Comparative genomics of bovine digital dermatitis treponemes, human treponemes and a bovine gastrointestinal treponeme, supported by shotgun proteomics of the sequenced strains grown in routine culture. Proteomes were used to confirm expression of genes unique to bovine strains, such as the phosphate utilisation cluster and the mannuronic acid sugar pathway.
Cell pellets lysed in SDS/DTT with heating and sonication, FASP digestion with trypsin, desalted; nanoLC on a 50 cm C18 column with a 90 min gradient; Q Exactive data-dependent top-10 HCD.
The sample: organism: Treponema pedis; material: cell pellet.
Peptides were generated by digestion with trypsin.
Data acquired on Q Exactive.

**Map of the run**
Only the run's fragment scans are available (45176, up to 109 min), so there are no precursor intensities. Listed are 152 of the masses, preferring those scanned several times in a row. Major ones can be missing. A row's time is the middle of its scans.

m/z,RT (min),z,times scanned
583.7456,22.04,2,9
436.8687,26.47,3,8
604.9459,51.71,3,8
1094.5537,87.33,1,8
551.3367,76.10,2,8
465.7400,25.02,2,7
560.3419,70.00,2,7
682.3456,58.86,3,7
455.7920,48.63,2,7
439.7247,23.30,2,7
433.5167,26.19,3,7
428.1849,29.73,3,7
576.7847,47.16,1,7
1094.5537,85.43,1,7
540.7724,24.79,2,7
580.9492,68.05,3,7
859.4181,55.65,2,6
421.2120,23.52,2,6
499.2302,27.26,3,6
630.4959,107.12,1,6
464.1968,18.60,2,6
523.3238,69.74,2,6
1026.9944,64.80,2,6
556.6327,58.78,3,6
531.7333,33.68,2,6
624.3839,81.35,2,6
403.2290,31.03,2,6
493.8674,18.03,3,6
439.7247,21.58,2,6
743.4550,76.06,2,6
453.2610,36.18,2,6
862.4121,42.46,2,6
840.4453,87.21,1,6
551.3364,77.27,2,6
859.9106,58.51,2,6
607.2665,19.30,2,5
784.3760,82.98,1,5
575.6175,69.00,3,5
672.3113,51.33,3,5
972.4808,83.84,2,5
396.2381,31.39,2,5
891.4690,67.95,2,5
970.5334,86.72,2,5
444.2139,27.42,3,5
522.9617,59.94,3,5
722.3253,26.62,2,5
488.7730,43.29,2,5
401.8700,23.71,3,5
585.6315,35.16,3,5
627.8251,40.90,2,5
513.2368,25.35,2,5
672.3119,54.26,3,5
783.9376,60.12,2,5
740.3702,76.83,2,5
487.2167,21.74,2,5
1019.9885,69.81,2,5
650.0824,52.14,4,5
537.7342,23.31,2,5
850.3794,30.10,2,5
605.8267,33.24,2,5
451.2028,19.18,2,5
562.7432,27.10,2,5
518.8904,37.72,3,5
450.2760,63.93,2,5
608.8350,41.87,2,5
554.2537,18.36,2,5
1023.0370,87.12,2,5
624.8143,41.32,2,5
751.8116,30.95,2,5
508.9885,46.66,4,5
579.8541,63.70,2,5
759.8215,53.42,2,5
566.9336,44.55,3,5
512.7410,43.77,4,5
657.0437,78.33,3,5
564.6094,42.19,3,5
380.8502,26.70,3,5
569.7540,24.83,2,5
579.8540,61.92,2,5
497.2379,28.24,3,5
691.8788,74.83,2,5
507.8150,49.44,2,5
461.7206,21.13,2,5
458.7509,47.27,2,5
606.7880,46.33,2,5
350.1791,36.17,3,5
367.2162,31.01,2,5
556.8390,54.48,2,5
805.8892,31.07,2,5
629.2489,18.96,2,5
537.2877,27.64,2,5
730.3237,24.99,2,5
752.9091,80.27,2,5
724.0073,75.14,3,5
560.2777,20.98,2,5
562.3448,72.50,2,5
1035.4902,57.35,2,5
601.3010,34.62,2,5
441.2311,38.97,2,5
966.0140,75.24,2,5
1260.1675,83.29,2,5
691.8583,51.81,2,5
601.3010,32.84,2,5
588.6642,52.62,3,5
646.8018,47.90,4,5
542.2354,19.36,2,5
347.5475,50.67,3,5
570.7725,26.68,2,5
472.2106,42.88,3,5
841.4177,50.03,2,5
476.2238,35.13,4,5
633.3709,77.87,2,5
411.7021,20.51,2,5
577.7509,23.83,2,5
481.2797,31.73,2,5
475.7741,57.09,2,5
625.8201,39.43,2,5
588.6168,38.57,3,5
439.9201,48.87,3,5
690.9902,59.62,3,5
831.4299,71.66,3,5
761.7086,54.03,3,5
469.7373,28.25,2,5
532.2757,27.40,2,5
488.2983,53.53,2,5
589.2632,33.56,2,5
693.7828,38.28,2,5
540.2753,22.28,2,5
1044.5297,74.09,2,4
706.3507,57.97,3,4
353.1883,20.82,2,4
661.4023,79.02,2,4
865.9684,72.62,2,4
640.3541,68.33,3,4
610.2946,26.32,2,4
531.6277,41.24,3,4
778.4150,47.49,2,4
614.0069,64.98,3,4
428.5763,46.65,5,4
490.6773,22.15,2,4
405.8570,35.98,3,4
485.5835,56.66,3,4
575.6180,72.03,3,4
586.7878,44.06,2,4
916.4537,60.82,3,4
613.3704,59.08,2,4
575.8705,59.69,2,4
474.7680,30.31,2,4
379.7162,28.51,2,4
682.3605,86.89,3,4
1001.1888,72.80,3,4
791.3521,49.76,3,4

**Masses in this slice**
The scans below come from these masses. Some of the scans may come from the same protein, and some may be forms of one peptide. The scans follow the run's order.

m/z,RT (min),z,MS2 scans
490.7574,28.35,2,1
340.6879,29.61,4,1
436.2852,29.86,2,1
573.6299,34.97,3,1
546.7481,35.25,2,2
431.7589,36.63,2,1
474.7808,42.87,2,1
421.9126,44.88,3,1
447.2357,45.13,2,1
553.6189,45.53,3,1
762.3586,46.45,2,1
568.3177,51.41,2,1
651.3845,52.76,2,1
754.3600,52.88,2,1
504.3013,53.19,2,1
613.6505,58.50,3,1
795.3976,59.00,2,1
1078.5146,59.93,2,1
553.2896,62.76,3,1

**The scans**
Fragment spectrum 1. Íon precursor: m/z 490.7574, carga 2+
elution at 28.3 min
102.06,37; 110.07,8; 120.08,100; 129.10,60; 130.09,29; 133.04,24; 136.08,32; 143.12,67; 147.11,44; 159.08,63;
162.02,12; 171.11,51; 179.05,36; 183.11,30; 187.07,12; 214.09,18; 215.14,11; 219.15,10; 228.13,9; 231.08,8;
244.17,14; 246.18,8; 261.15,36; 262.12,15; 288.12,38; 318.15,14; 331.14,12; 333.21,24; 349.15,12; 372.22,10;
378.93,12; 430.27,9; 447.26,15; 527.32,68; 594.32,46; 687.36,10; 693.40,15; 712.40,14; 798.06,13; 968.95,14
Assignment: TGEVFNSVK
P(correct): 99%
From: Outer membrane protein assembly factor BamA (TPE_0344, S5ZS06, Treponema pedis)
Annotated peaks:
102.06,E immonium
120.08,F immonium
129.10,y1-H2O
130.09,y1-NH3
147.11,y1
159.08,b2
246.18,y2
288.12,b3
331.14,int. FNS-H2O
333.21,y3
349.15,int. FNS
447.26,y4
594.32,y5
693.40,y6

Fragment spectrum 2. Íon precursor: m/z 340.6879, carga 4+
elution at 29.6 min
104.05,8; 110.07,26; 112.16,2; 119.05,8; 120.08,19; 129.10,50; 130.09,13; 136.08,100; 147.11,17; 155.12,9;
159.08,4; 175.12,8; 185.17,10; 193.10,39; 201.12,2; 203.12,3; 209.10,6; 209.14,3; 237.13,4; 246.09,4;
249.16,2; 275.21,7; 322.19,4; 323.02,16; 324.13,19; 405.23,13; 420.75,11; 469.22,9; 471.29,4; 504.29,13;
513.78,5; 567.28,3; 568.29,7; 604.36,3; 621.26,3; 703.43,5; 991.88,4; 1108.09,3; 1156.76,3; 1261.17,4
Assignment: GYIDAHVESIKK
P(correct): 99%
From: Outer membrane protein assembly factor BamA (TPE_0344, S5ZS06, Treponema pedis)
Annotated peaks:
110.07,H immonium
129.10,y1-H2O
130.09,y1-NH3
136.08,Y immonium
147.11,y1
193.10,a2
201.12,int. SI
209.10,int. AH
209.14,int. HV-CO
237.13,int. HV
275.21,y2
324.13,int. DAH
420.75,y7(2+)
513.78,y9(2+)
604.36,y5
703.43,y6

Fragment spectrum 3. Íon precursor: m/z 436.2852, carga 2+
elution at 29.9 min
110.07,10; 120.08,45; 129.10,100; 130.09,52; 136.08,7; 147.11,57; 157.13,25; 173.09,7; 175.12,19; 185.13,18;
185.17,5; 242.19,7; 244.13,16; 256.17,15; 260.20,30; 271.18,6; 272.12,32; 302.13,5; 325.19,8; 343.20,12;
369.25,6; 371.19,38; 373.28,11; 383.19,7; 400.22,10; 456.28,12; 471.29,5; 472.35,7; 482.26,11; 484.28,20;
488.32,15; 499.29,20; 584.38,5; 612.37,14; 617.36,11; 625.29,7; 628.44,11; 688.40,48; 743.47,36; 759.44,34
Assignment: KVAEAILK
P(correct): 50%
Also possible: KILEQLK [20%]; other [30%]
From: Flavodoxin (TPE_1647, S6A8N3, Treponema pedis), if the peptide is right
Annotated peaks under the best match:
129.10,y1-H2O
130.09,y1-NH3
147.11,y1
242.19,y2-H2O
260.20,y2
272.12,int. AEA
371.19,int. VAEA
373.28,y3
471.29,a5
482.26,b5-NH3
499.29,b5
584.38,a6
612.37,b6
743.47,y7
Likely co-fragmented peptide: LAAETVIR, 2+, precursor 436.76. Ions: y1 175.12, b2 185.13, b3 256.17, y4 488.32, y5 617.36, y6 688.40, y7 759.44

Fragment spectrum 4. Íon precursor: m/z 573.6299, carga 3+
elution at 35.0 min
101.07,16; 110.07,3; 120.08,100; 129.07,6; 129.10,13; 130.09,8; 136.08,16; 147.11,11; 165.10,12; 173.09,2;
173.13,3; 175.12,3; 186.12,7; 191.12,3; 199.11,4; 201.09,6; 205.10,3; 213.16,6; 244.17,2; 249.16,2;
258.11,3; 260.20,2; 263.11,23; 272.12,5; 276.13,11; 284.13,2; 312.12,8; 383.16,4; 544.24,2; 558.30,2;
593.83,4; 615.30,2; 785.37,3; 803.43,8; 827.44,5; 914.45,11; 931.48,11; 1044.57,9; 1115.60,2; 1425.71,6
Assignment: GAFQEAALQDDKNAIK
P(correct): 99%
From: Outer membrane protein assembly factor BamA (TPE_0344, S5ZS06, Treponema pedis)
Annotated peaks:
101.07,a2
120.08,F immonium
129.07,b2
129.10,y1-H2O
130.09,y1-NH3
147.11,y1
173.09,int. EA-CO
201.09,int. EA
258.11,int. QE
260.20,y2
272.12,int. EAA
276.13,b3
593.83,y11(2+)
803.43,y7
914.45,y8-NH3
931.48,y8
1044.57,y9
1115.60,y10

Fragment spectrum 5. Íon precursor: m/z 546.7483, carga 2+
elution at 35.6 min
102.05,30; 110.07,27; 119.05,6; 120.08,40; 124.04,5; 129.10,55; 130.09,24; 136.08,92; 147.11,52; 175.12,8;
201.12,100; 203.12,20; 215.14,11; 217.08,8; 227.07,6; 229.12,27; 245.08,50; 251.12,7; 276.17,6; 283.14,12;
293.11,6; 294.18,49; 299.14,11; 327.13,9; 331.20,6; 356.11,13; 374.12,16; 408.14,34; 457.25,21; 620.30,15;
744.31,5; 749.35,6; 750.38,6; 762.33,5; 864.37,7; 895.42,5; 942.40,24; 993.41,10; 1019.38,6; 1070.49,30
Assignment: VEDEYYFK
P(correct): 99%
From: Outer membrane protein assembly factor BamA (TPE_0344, S5ZS06, Treponema pedis)
Annotated peaks:
102.05,E immonium
120.08,F immonium
129.10,y1-H2O
130.09,y1-NH3
136.08,Y immonium
147.11,y1
201.12,a2
217.08,int. ED-CO
227.07,int. ED-H2O
229.12,b2
245.08,int. ED
276.17,y2-H2O
293.11,int. EY
294.18,y2
299.14,int. YY-CO
327.13,int. YY
356.11,int. EDE-H2O
374.12,int. EDE
408.14,int. DEY
457.25,y3
620.30,y4
749.35,y5
864.37,y6
993.41,y7

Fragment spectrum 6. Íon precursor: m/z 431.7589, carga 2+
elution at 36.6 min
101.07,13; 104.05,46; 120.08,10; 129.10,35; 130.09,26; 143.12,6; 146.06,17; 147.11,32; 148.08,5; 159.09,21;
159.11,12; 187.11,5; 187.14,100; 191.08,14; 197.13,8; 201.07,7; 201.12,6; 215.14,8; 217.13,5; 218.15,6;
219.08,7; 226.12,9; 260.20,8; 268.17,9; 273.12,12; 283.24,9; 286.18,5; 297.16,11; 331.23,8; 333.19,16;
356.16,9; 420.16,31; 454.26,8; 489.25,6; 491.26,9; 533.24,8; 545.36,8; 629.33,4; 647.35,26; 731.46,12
Assignment: MSVITAIK
P(correct): 95%
From: Outer membrane protein assembly factor BamA (TPE_0344, S5ZS06, Treponema pedis)
Annotated peaks:
104.05,M immonium
129.10,y1-H2O
130.09,y1-NH3
147.11,y1
191.08,a2
201.07,b2-H2O
219.08,b2
260.20,y2
268.17,int. ITA-H2O
286.18,int. ITA
331.23,y3
545.36,y5

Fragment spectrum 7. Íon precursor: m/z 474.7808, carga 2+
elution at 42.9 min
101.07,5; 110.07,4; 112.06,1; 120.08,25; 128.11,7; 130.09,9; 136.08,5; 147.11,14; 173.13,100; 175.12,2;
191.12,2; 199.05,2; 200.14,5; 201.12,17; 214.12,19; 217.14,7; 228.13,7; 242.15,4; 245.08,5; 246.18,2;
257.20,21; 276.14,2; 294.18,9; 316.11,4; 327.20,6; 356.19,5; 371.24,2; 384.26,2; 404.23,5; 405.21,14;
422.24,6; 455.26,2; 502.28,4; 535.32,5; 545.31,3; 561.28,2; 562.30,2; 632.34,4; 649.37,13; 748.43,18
Assignment: SIVNIQFK
P(correct): 99%
From: Outer membrane protein assembly factor BamA (TPE_0344, S5ZS06, Treponema pedis)
Annotated peaks:
101.07,Q immonium
120.08,F immonium
130.09,y1-NH3
147.11,y1
173.13,a2
200.14,int. NI-CO
201.12,b2
214.12,int. VN
228.13,int. NI
242.15,int. IQ
276.14,int. QF
294.18,y2
327.20,int. IVN
356.19,int. NIQ
404.23,y3-H2O
405.21,y3-NH3
422.24,y3
455.26,int. VNIQ
535.32,y4
632.34,y5-NH3
649.37,y5
748.43,y6

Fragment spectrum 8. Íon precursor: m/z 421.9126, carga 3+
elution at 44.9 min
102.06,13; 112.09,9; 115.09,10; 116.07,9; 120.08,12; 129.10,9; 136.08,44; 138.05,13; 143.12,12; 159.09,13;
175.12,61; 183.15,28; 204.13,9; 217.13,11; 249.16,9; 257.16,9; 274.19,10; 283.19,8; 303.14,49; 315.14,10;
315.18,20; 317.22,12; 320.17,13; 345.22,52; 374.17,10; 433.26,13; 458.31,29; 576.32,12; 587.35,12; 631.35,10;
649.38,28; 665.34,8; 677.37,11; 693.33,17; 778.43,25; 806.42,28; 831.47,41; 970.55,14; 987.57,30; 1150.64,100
Assignment: LYRPFEIAVR
P(correct): 99%
From: Outer membrane protein assembly factor BamA (TPE_0344, S5ZS06, Treponema pedis)
Annotated peaks:
102.06,E immonium
112.09,R-NH3 immonium
120.08,F immonium
136.08,Y immonium
175.12,y1
217.13,b3(2+)
249.16,a2
257.16,y2-NH3
274.19,y2
320.17,int. YR
345.22,y3
374.17,int. PFE
433.26,b3
458.31,y4
587.35,y5
649.38,a5
677.37,b5
778.43,a6
806.42,b6
831.47,y7
970.55,y8-NH3
987.57,y8
1150.64,y9

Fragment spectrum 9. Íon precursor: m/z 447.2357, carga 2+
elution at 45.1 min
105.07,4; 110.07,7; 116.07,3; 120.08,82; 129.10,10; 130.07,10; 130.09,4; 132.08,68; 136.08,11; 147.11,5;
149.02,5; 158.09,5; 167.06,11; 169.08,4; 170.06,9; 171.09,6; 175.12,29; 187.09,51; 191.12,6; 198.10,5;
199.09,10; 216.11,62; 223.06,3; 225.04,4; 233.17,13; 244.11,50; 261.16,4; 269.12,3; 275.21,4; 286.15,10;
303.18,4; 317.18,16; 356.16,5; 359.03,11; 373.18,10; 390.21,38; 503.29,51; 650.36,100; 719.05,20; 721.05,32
Assignment: GWFLSQR
P(correct): 99%
From: Outer membrane protein assembly factor BamA (TPE_0344, S5ZS06, Treponema pedis)
Annotated peaks:
120.08,F immonium
158.09,y1-NH3
175.12,y1
216.11,a2
233.17,int. FL-CO
244.11,b2
261.16,int. FL
286.15,y2-NH3
303.18,y2
373.18,y3-NH3
390.21,y3
503.29,y4
650.36,y5

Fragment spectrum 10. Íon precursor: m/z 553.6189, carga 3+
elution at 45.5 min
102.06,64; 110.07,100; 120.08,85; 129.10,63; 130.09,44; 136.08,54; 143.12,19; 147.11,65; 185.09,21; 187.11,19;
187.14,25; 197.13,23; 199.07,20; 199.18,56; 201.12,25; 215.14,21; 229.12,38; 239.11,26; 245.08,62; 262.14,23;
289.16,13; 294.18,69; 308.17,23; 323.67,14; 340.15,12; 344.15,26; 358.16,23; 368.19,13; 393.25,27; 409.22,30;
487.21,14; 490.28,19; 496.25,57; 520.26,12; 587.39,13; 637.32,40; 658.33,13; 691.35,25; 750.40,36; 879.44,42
Assignment: GLHTVNSAELDEVFK
P(correct): 99%
From: Outer membrane protein assembly factor BamA (TPE_0344, S5ZS06, Treponema pedis)
Annotated peaks:
102.06,E immonium
110.07,H immonium
120.08,F immonium
129.10,y1-H2O
130.09,y1-NH3
143.12,a2
147.11,y1
197.13,y3(2+)
201.12,int. TV
229.12,int. LD
239.11,int. HT
245.08,int. DE
294.18,y2
308.17,b3
340.15,int. ELD-H2O
344.15,int. DEV
358.16,int. ELD
393.25,y3
409.22,b4
487.21,int. ELDE
490.28,b5-H2O
637.32,y5
691.35,b7-H2O
879.44,y7

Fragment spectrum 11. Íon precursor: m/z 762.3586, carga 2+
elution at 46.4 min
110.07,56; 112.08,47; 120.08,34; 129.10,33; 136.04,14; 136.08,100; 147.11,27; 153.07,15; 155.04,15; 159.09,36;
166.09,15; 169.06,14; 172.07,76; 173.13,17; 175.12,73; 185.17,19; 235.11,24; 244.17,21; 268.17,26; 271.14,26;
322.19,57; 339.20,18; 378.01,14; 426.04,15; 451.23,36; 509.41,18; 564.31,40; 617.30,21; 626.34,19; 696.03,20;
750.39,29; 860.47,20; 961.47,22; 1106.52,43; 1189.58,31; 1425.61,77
Assignment: GNVM(ox)QNNWIEFR
P(correct): 99%
From: Outer membrane protein assembly factor BamA (TPE_0344, S5ZS06, Treponema pedis)
Annotated peaks:
120.08,F immonium
155.04,b2-NH3
159.09,W immonium
172.07,b2
175.12,y1
271.14,b3
322.19,y2
451.23,y3
564.31,y4
750.39,y5
1189.58,y9-CH4SO

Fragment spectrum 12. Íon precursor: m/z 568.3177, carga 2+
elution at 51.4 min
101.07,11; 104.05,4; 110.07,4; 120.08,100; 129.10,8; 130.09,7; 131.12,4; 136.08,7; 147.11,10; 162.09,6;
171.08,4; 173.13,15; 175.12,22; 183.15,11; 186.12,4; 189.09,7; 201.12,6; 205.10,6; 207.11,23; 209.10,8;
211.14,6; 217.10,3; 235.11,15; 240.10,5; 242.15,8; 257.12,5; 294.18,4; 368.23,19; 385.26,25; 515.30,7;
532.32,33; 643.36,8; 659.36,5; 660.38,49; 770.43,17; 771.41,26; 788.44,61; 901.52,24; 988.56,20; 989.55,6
Assignment: FSIQQFPLR
P(correct): 99%
From: Outer membrane protein assembly factor BamA (TPE_0344, S5ZS06, Treponema pedis)
Annotated peaks:
101.07,Q immonium
120.08,F immonium
173.13,int. SI-CO
175.12,y1
183.15,int. PL-CO
201.12,int. SI
207.11,a2
211.14,int. PL
217.10,b2-H2O
235.11,b2
242.15,int. IQ
257.12,int. QQ
368.23,y3-NH3
385.26,y3
515.30,y4-NH3
532.32,y4
643.36,y5-NH3
660.38,y5
771.41,y6-NH3
788.44,y6
901.52,y7
988.56,y8

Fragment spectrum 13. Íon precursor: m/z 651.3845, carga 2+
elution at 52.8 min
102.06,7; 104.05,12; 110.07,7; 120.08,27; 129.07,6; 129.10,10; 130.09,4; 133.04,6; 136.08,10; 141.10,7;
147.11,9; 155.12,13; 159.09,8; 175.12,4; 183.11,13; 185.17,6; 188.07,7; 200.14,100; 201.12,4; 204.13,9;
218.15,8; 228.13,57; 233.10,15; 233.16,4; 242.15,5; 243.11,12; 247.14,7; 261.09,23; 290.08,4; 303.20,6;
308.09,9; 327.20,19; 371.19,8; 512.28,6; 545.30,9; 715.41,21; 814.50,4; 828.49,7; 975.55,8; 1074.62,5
Assignment: NIVFIGINQVGK
P(correct): 99%
From: Outer membrane protein assembly factor BamA (TPE_0344, S5ZS06, Treponema pedis)
Annotated peaks:
120.08,F immonium
129.10,y1-H2O
130.09,y1-NH3
147.11,y1
200.14,a2
204.13,y2
228.13,b2
243.11,int. NQ
247.14,int. VF
303.20,y3
327.20,b3
545.30,y5
715.41,y7
828.49,y8
1074.62,y10

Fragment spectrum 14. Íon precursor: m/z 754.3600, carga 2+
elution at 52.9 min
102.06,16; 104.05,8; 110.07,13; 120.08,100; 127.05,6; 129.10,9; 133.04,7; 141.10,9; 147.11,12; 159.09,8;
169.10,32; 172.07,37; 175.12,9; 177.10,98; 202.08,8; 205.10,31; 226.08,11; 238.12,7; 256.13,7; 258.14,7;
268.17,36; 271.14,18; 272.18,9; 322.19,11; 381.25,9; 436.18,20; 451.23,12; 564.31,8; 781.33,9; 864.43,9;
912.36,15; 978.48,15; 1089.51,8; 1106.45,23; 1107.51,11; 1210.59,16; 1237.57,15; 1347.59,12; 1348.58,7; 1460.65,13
Relative to scan 11, the neutral mass is about 16.00 Da lighter. Shared peaks include that scan's b2, b3, y1, y2, y3 and y4.
Assignment: GNVMQNNWIEFR
P(correct): 99%
From: Outer membrane protein assembly factor BamA (TPE_0344, S5ZS06, Treponema pedis)
Annotated peaks:
102.06,E immonium
104.05,M immonium
120.08,F immonium
159.09,W immonium
172.07,b2
175.12,y1
271.14,b3
322.19,y2
451.23,y3
564.31,y4
864.43,y6
978.48,y7
1089.51,y8-NH3
1237.57,y9
Likely co-fragmented peptide: GFENSPAVILQGHMDMVC(cam)EK, 3+, precursor 754.68. Ions: y1 147.11, b2 205.10, y3 436.18, y7 912.36, y9 1106.45, y11 1347.59

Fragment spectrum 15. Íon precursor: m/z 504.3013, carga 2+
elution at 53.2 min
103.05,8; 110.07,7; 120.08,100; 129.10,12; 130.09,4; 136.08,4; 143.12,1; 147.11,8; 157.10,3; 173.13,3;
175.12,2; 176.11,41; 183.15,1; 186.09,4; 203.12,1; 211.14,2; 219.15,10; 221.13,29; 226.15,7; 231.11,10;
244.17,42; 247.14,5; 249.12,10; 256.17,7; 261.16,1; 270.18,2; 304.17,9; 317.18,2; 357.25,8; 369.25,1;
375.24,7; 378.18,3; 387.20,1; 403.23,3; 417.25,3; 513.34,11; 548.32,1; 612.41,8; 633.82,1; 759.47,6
Assignment: FTFVGVLPK
P(correct): 99%
From: Outer membrane protein assembly factor BamA (TPE_0344, S5ZS06, Treponema pedis)
Annotated peaks:
120.08,F immonium
129.10,y1-H2O
130.09,y1-NH3
147.11,y1
157.10,int. VG
183.15,int. LP-CO
211.14,int. LP
219.15,int. FV-CO
221.13,a2
226.15,y2-H2O
231.11,b2-H2O
244.17,y2
247.14,int. FV
249.12,b2
256.17,int. VGV
270.18,int. GVL
304.17,int. FVG
357.25,y3
369.25,int. VGVL
378.18,b3-H2O
403.23,int. FVGV
513.34,y5
612.41,y6
759.47,y7

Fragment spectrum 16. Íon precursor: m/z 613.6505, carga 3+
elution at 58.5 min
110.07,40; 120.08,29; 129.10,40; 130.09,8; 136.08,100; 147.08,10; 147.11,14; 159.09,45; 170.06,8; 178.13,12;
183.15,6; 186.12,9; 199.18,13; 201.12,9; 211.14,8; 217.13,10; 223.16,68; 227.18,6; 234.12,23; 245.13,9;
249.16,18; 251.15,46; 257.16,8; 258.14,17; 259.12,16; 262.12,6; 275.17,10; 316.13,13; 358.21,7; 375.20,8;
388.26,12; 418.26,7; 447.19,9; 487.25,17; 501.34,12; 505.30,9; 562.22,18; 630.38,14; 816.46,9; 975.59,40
Assignment: GKPFSDDLYWEILQK
P(correct): 99%
From: Outer membrane protein assembly factor BamA (TPE_0344, S5ZS06, Treponema pedis)
Annotated peaks:
120.08,F immonium
129.10,y1-H2O
130.09,y1-NH3
136.08,Y immonium
147.11,y1
159.09,W immonium
186.12,b2
257.16,y2-H2O
258.14,y2-NH3
275.17,y2
388.26,y3
447.19,int. PFSD
501.34,y4
562.22,int. PFSDD
630.38,y5
816.46,y6

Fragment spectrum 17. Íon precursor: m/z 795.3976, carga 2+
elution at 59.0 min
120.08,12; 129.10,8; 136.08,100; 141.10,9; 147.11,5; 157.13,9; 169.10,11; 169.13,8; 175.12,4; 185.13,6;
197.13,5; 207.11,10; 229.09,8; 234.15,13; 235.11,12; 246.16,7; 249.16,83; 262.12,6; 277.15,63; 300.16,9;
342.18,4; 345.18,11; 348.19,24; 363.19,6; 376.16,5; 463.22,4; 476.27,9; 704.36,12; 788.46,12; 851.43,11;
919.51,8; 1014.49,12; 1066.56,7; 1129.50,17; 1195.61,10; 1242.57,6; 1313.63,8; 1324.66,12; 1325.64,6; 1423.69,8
Assignment: IYALDYFNNIESK
P(correct): 99%
From: Outer membrane protein assembly factor BamA (TPE_0344, S5ZS06, Treponema pedis)
Annotated peaks:
120.08,F immonium
129.10,y1-H2O
136.08,Y immonium
147.11,y1
157.13,int. AL-CO
185.13,int. AL
207.11,int. YA-CO
229.09,int. NN
234.15,y2
235.11,int. YA
249.16,a2
262.12,int. FN
277.15,b2
300.16,int. ALD
342.18,int. NNI
345.18,y3-H2O
348.19,b3
363.19,y3
376.16,int. FNN
463.22,int. YALD
476.27,y4
704.36,y6
851.43,y7
1014.49,y8
1313.63,y11

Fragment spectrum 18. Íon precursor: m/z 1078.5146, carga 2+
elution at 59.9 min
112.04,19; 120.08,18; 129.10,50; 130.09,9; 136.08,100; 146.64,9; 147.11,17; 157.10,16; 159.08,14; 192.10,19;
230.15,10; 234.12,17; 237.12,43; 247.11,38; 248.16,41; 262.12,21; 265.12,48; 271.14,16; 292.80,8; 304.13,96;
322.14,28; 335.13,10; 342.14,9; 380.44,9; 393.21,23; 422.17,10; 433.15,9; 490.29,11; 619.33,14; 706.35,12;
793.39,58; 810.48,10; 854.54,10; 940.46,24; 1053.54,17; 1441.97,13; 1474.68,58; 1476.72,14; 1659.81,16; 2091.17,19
Assignment: YTGVNFSGNYLFSSEELTK
P(correct): 99%
From: Outer membrane protein assembly factor BamA (TPE_0344, S5ZS06, Treponema pedis)
Annotated peaks:
120.08,F immonium
129.10,y1-H2O
130.09,y1-NH3
136.08,Y immonium
147.11,y1
157.10,int. GV
159.08,int. TG
230.15,y2-H2O
234.12,int. NF-CO
237.12,a2
247.11,b2-H2O
248.16,y2
262.12,int. NF
265.12,b2
271.14,int. GVN
304.13,b3-H2O
322.14,b3
335.13,int. GNY
422.17,int. SGNY
433.15,int. SSEE
490.29,y4
619.33,y5
706.35,y6
793.39,y7
940.46,y8
1053.54,y9

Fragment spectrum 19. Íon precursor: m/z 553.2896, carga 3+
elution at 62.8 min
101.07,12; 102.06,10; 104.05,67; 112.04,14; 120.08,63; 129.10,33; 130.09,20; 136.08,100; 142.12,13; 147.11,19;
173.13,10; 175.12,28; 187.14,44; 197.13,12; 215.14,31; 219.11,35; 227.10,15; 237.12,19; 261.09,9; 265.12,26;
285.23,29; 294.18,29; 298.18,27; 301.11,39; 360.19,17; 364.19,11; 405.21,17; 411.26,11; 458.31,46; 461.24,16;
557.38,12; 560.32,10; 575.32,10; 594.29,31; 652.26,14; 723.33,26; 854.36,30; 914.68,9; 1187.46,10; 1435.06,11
Assignment: ITLTYVIMEGDQFK
P(correct): 90%
From: Outer membrane protein assembly factor BamA (TPE_0344, S5ZS06, Treponema pedis)
Annotated peaks:
101.07,Q immonium
102.06,E immonium
104.05,M immonium
120.08,F immonium
129.10,y1-H2O
130.09,y1-NH3
136.08,Y immonium
147.11,y1
187.14,a2
197.13,b2-H2O
215.14,b2
237.12,int. TY-CO
261.09,int. ME
265.12,int. TY
294.18,y2
301.11,int. GDQ
364.19,int. TYV
405.21,y3-NH3
411.26,b4-H2O
594.29,y5
723.33,y6
854.36,y7

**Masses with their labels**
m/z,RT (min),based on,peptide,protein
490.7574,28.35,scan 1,TGEVFNSVK,Outer membrane protein assembly factor BamA (S5ZS06)
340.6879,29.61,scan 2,GYIDAHVESIKK,Outer membrane protein assembly factor BamA (S5ZS06)
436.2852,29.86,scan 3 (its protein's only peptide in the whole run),KVAEAILK (uncertain),"Flavodoxin (S6A8N3), if the peptide is right (rests on one peptide)"
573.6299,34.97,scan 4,GAFQEAALQDDKNAIK,Outer membrane protein assembly factor BamA (S5ZS06)
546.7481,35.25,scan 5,VEDEYYFK,Outer membrane protein assembly factor BamA (S5ZS06)
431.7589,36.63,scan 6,MSVITAIK,Outer membrane protein assembly factor BamA (S5ZS06)
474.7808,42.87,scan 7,SIVNIQFK,Outer membrane protein assembly factor BamA (S5ZS06)
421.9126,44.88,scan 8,LYRPFEIAVR,Outer membrane protein assembly factor BamA (S5ZS06)
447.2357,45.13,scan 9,GWFLSQR,Outer membrane protein assembly factor BamA (S5ZS06)
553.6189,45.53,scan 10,GLHTVNSAELDEVFK,Outer membrane protein assembly factor BamA (S5ZS06)
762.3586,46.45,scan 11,GNVM(ox)QNNWIEFR,Outer membrane protein assembly factor BamA (S5ZS06)
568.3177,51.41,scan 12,FSIQQFPLR,Outer membrane protein assembly factor BamA (S5ZS06)
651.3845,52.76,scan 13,NIVFIGINQVGK,Outer membrane protein assembly factor BamA (S5ZS06)
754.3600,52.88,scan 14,GNVMQNNWIEFR,Outer membrane protein assembly factor BamA (S5ZS06)
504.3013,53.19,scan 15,FTFVGVLPK,Outer membrane protein assembly factor BamA (S5ZS06)
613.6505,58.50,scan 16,GKPFSDDLYWEILQK,Outer membrane protein assembly factor BamA (S5ZS06)
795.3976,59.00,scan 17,IYALDYFNNIESK,Outer membrane protein assembly factor BamA (S5ZS06)
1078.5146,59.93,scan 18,YTGVNFSGNYLFSSEELTK,Outer membrane protein assembly factor BamA (S5ZS06)
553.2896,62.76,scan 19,ITLTYVIMEGDQFK,Outer membrane protein assembly factor BamA (S5ZS06)

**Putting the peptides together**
- Scans 1, 2, 4, 5, 6, 7, 8, 9, 10, 11, 12, 13, 14, 15, 16, 17, 18 and 19: 17 peptides of Outer membrane protein assembly factor BamA (TPE_0344, S5ZS06, Treponema pedis). These scans cover residues 31-53, 57-84, 109-120, 185-192, 219-234, 241-252, 265-297, 303-311, 585-594, 624-647, 716-727 and 771-779 of its 814 residues.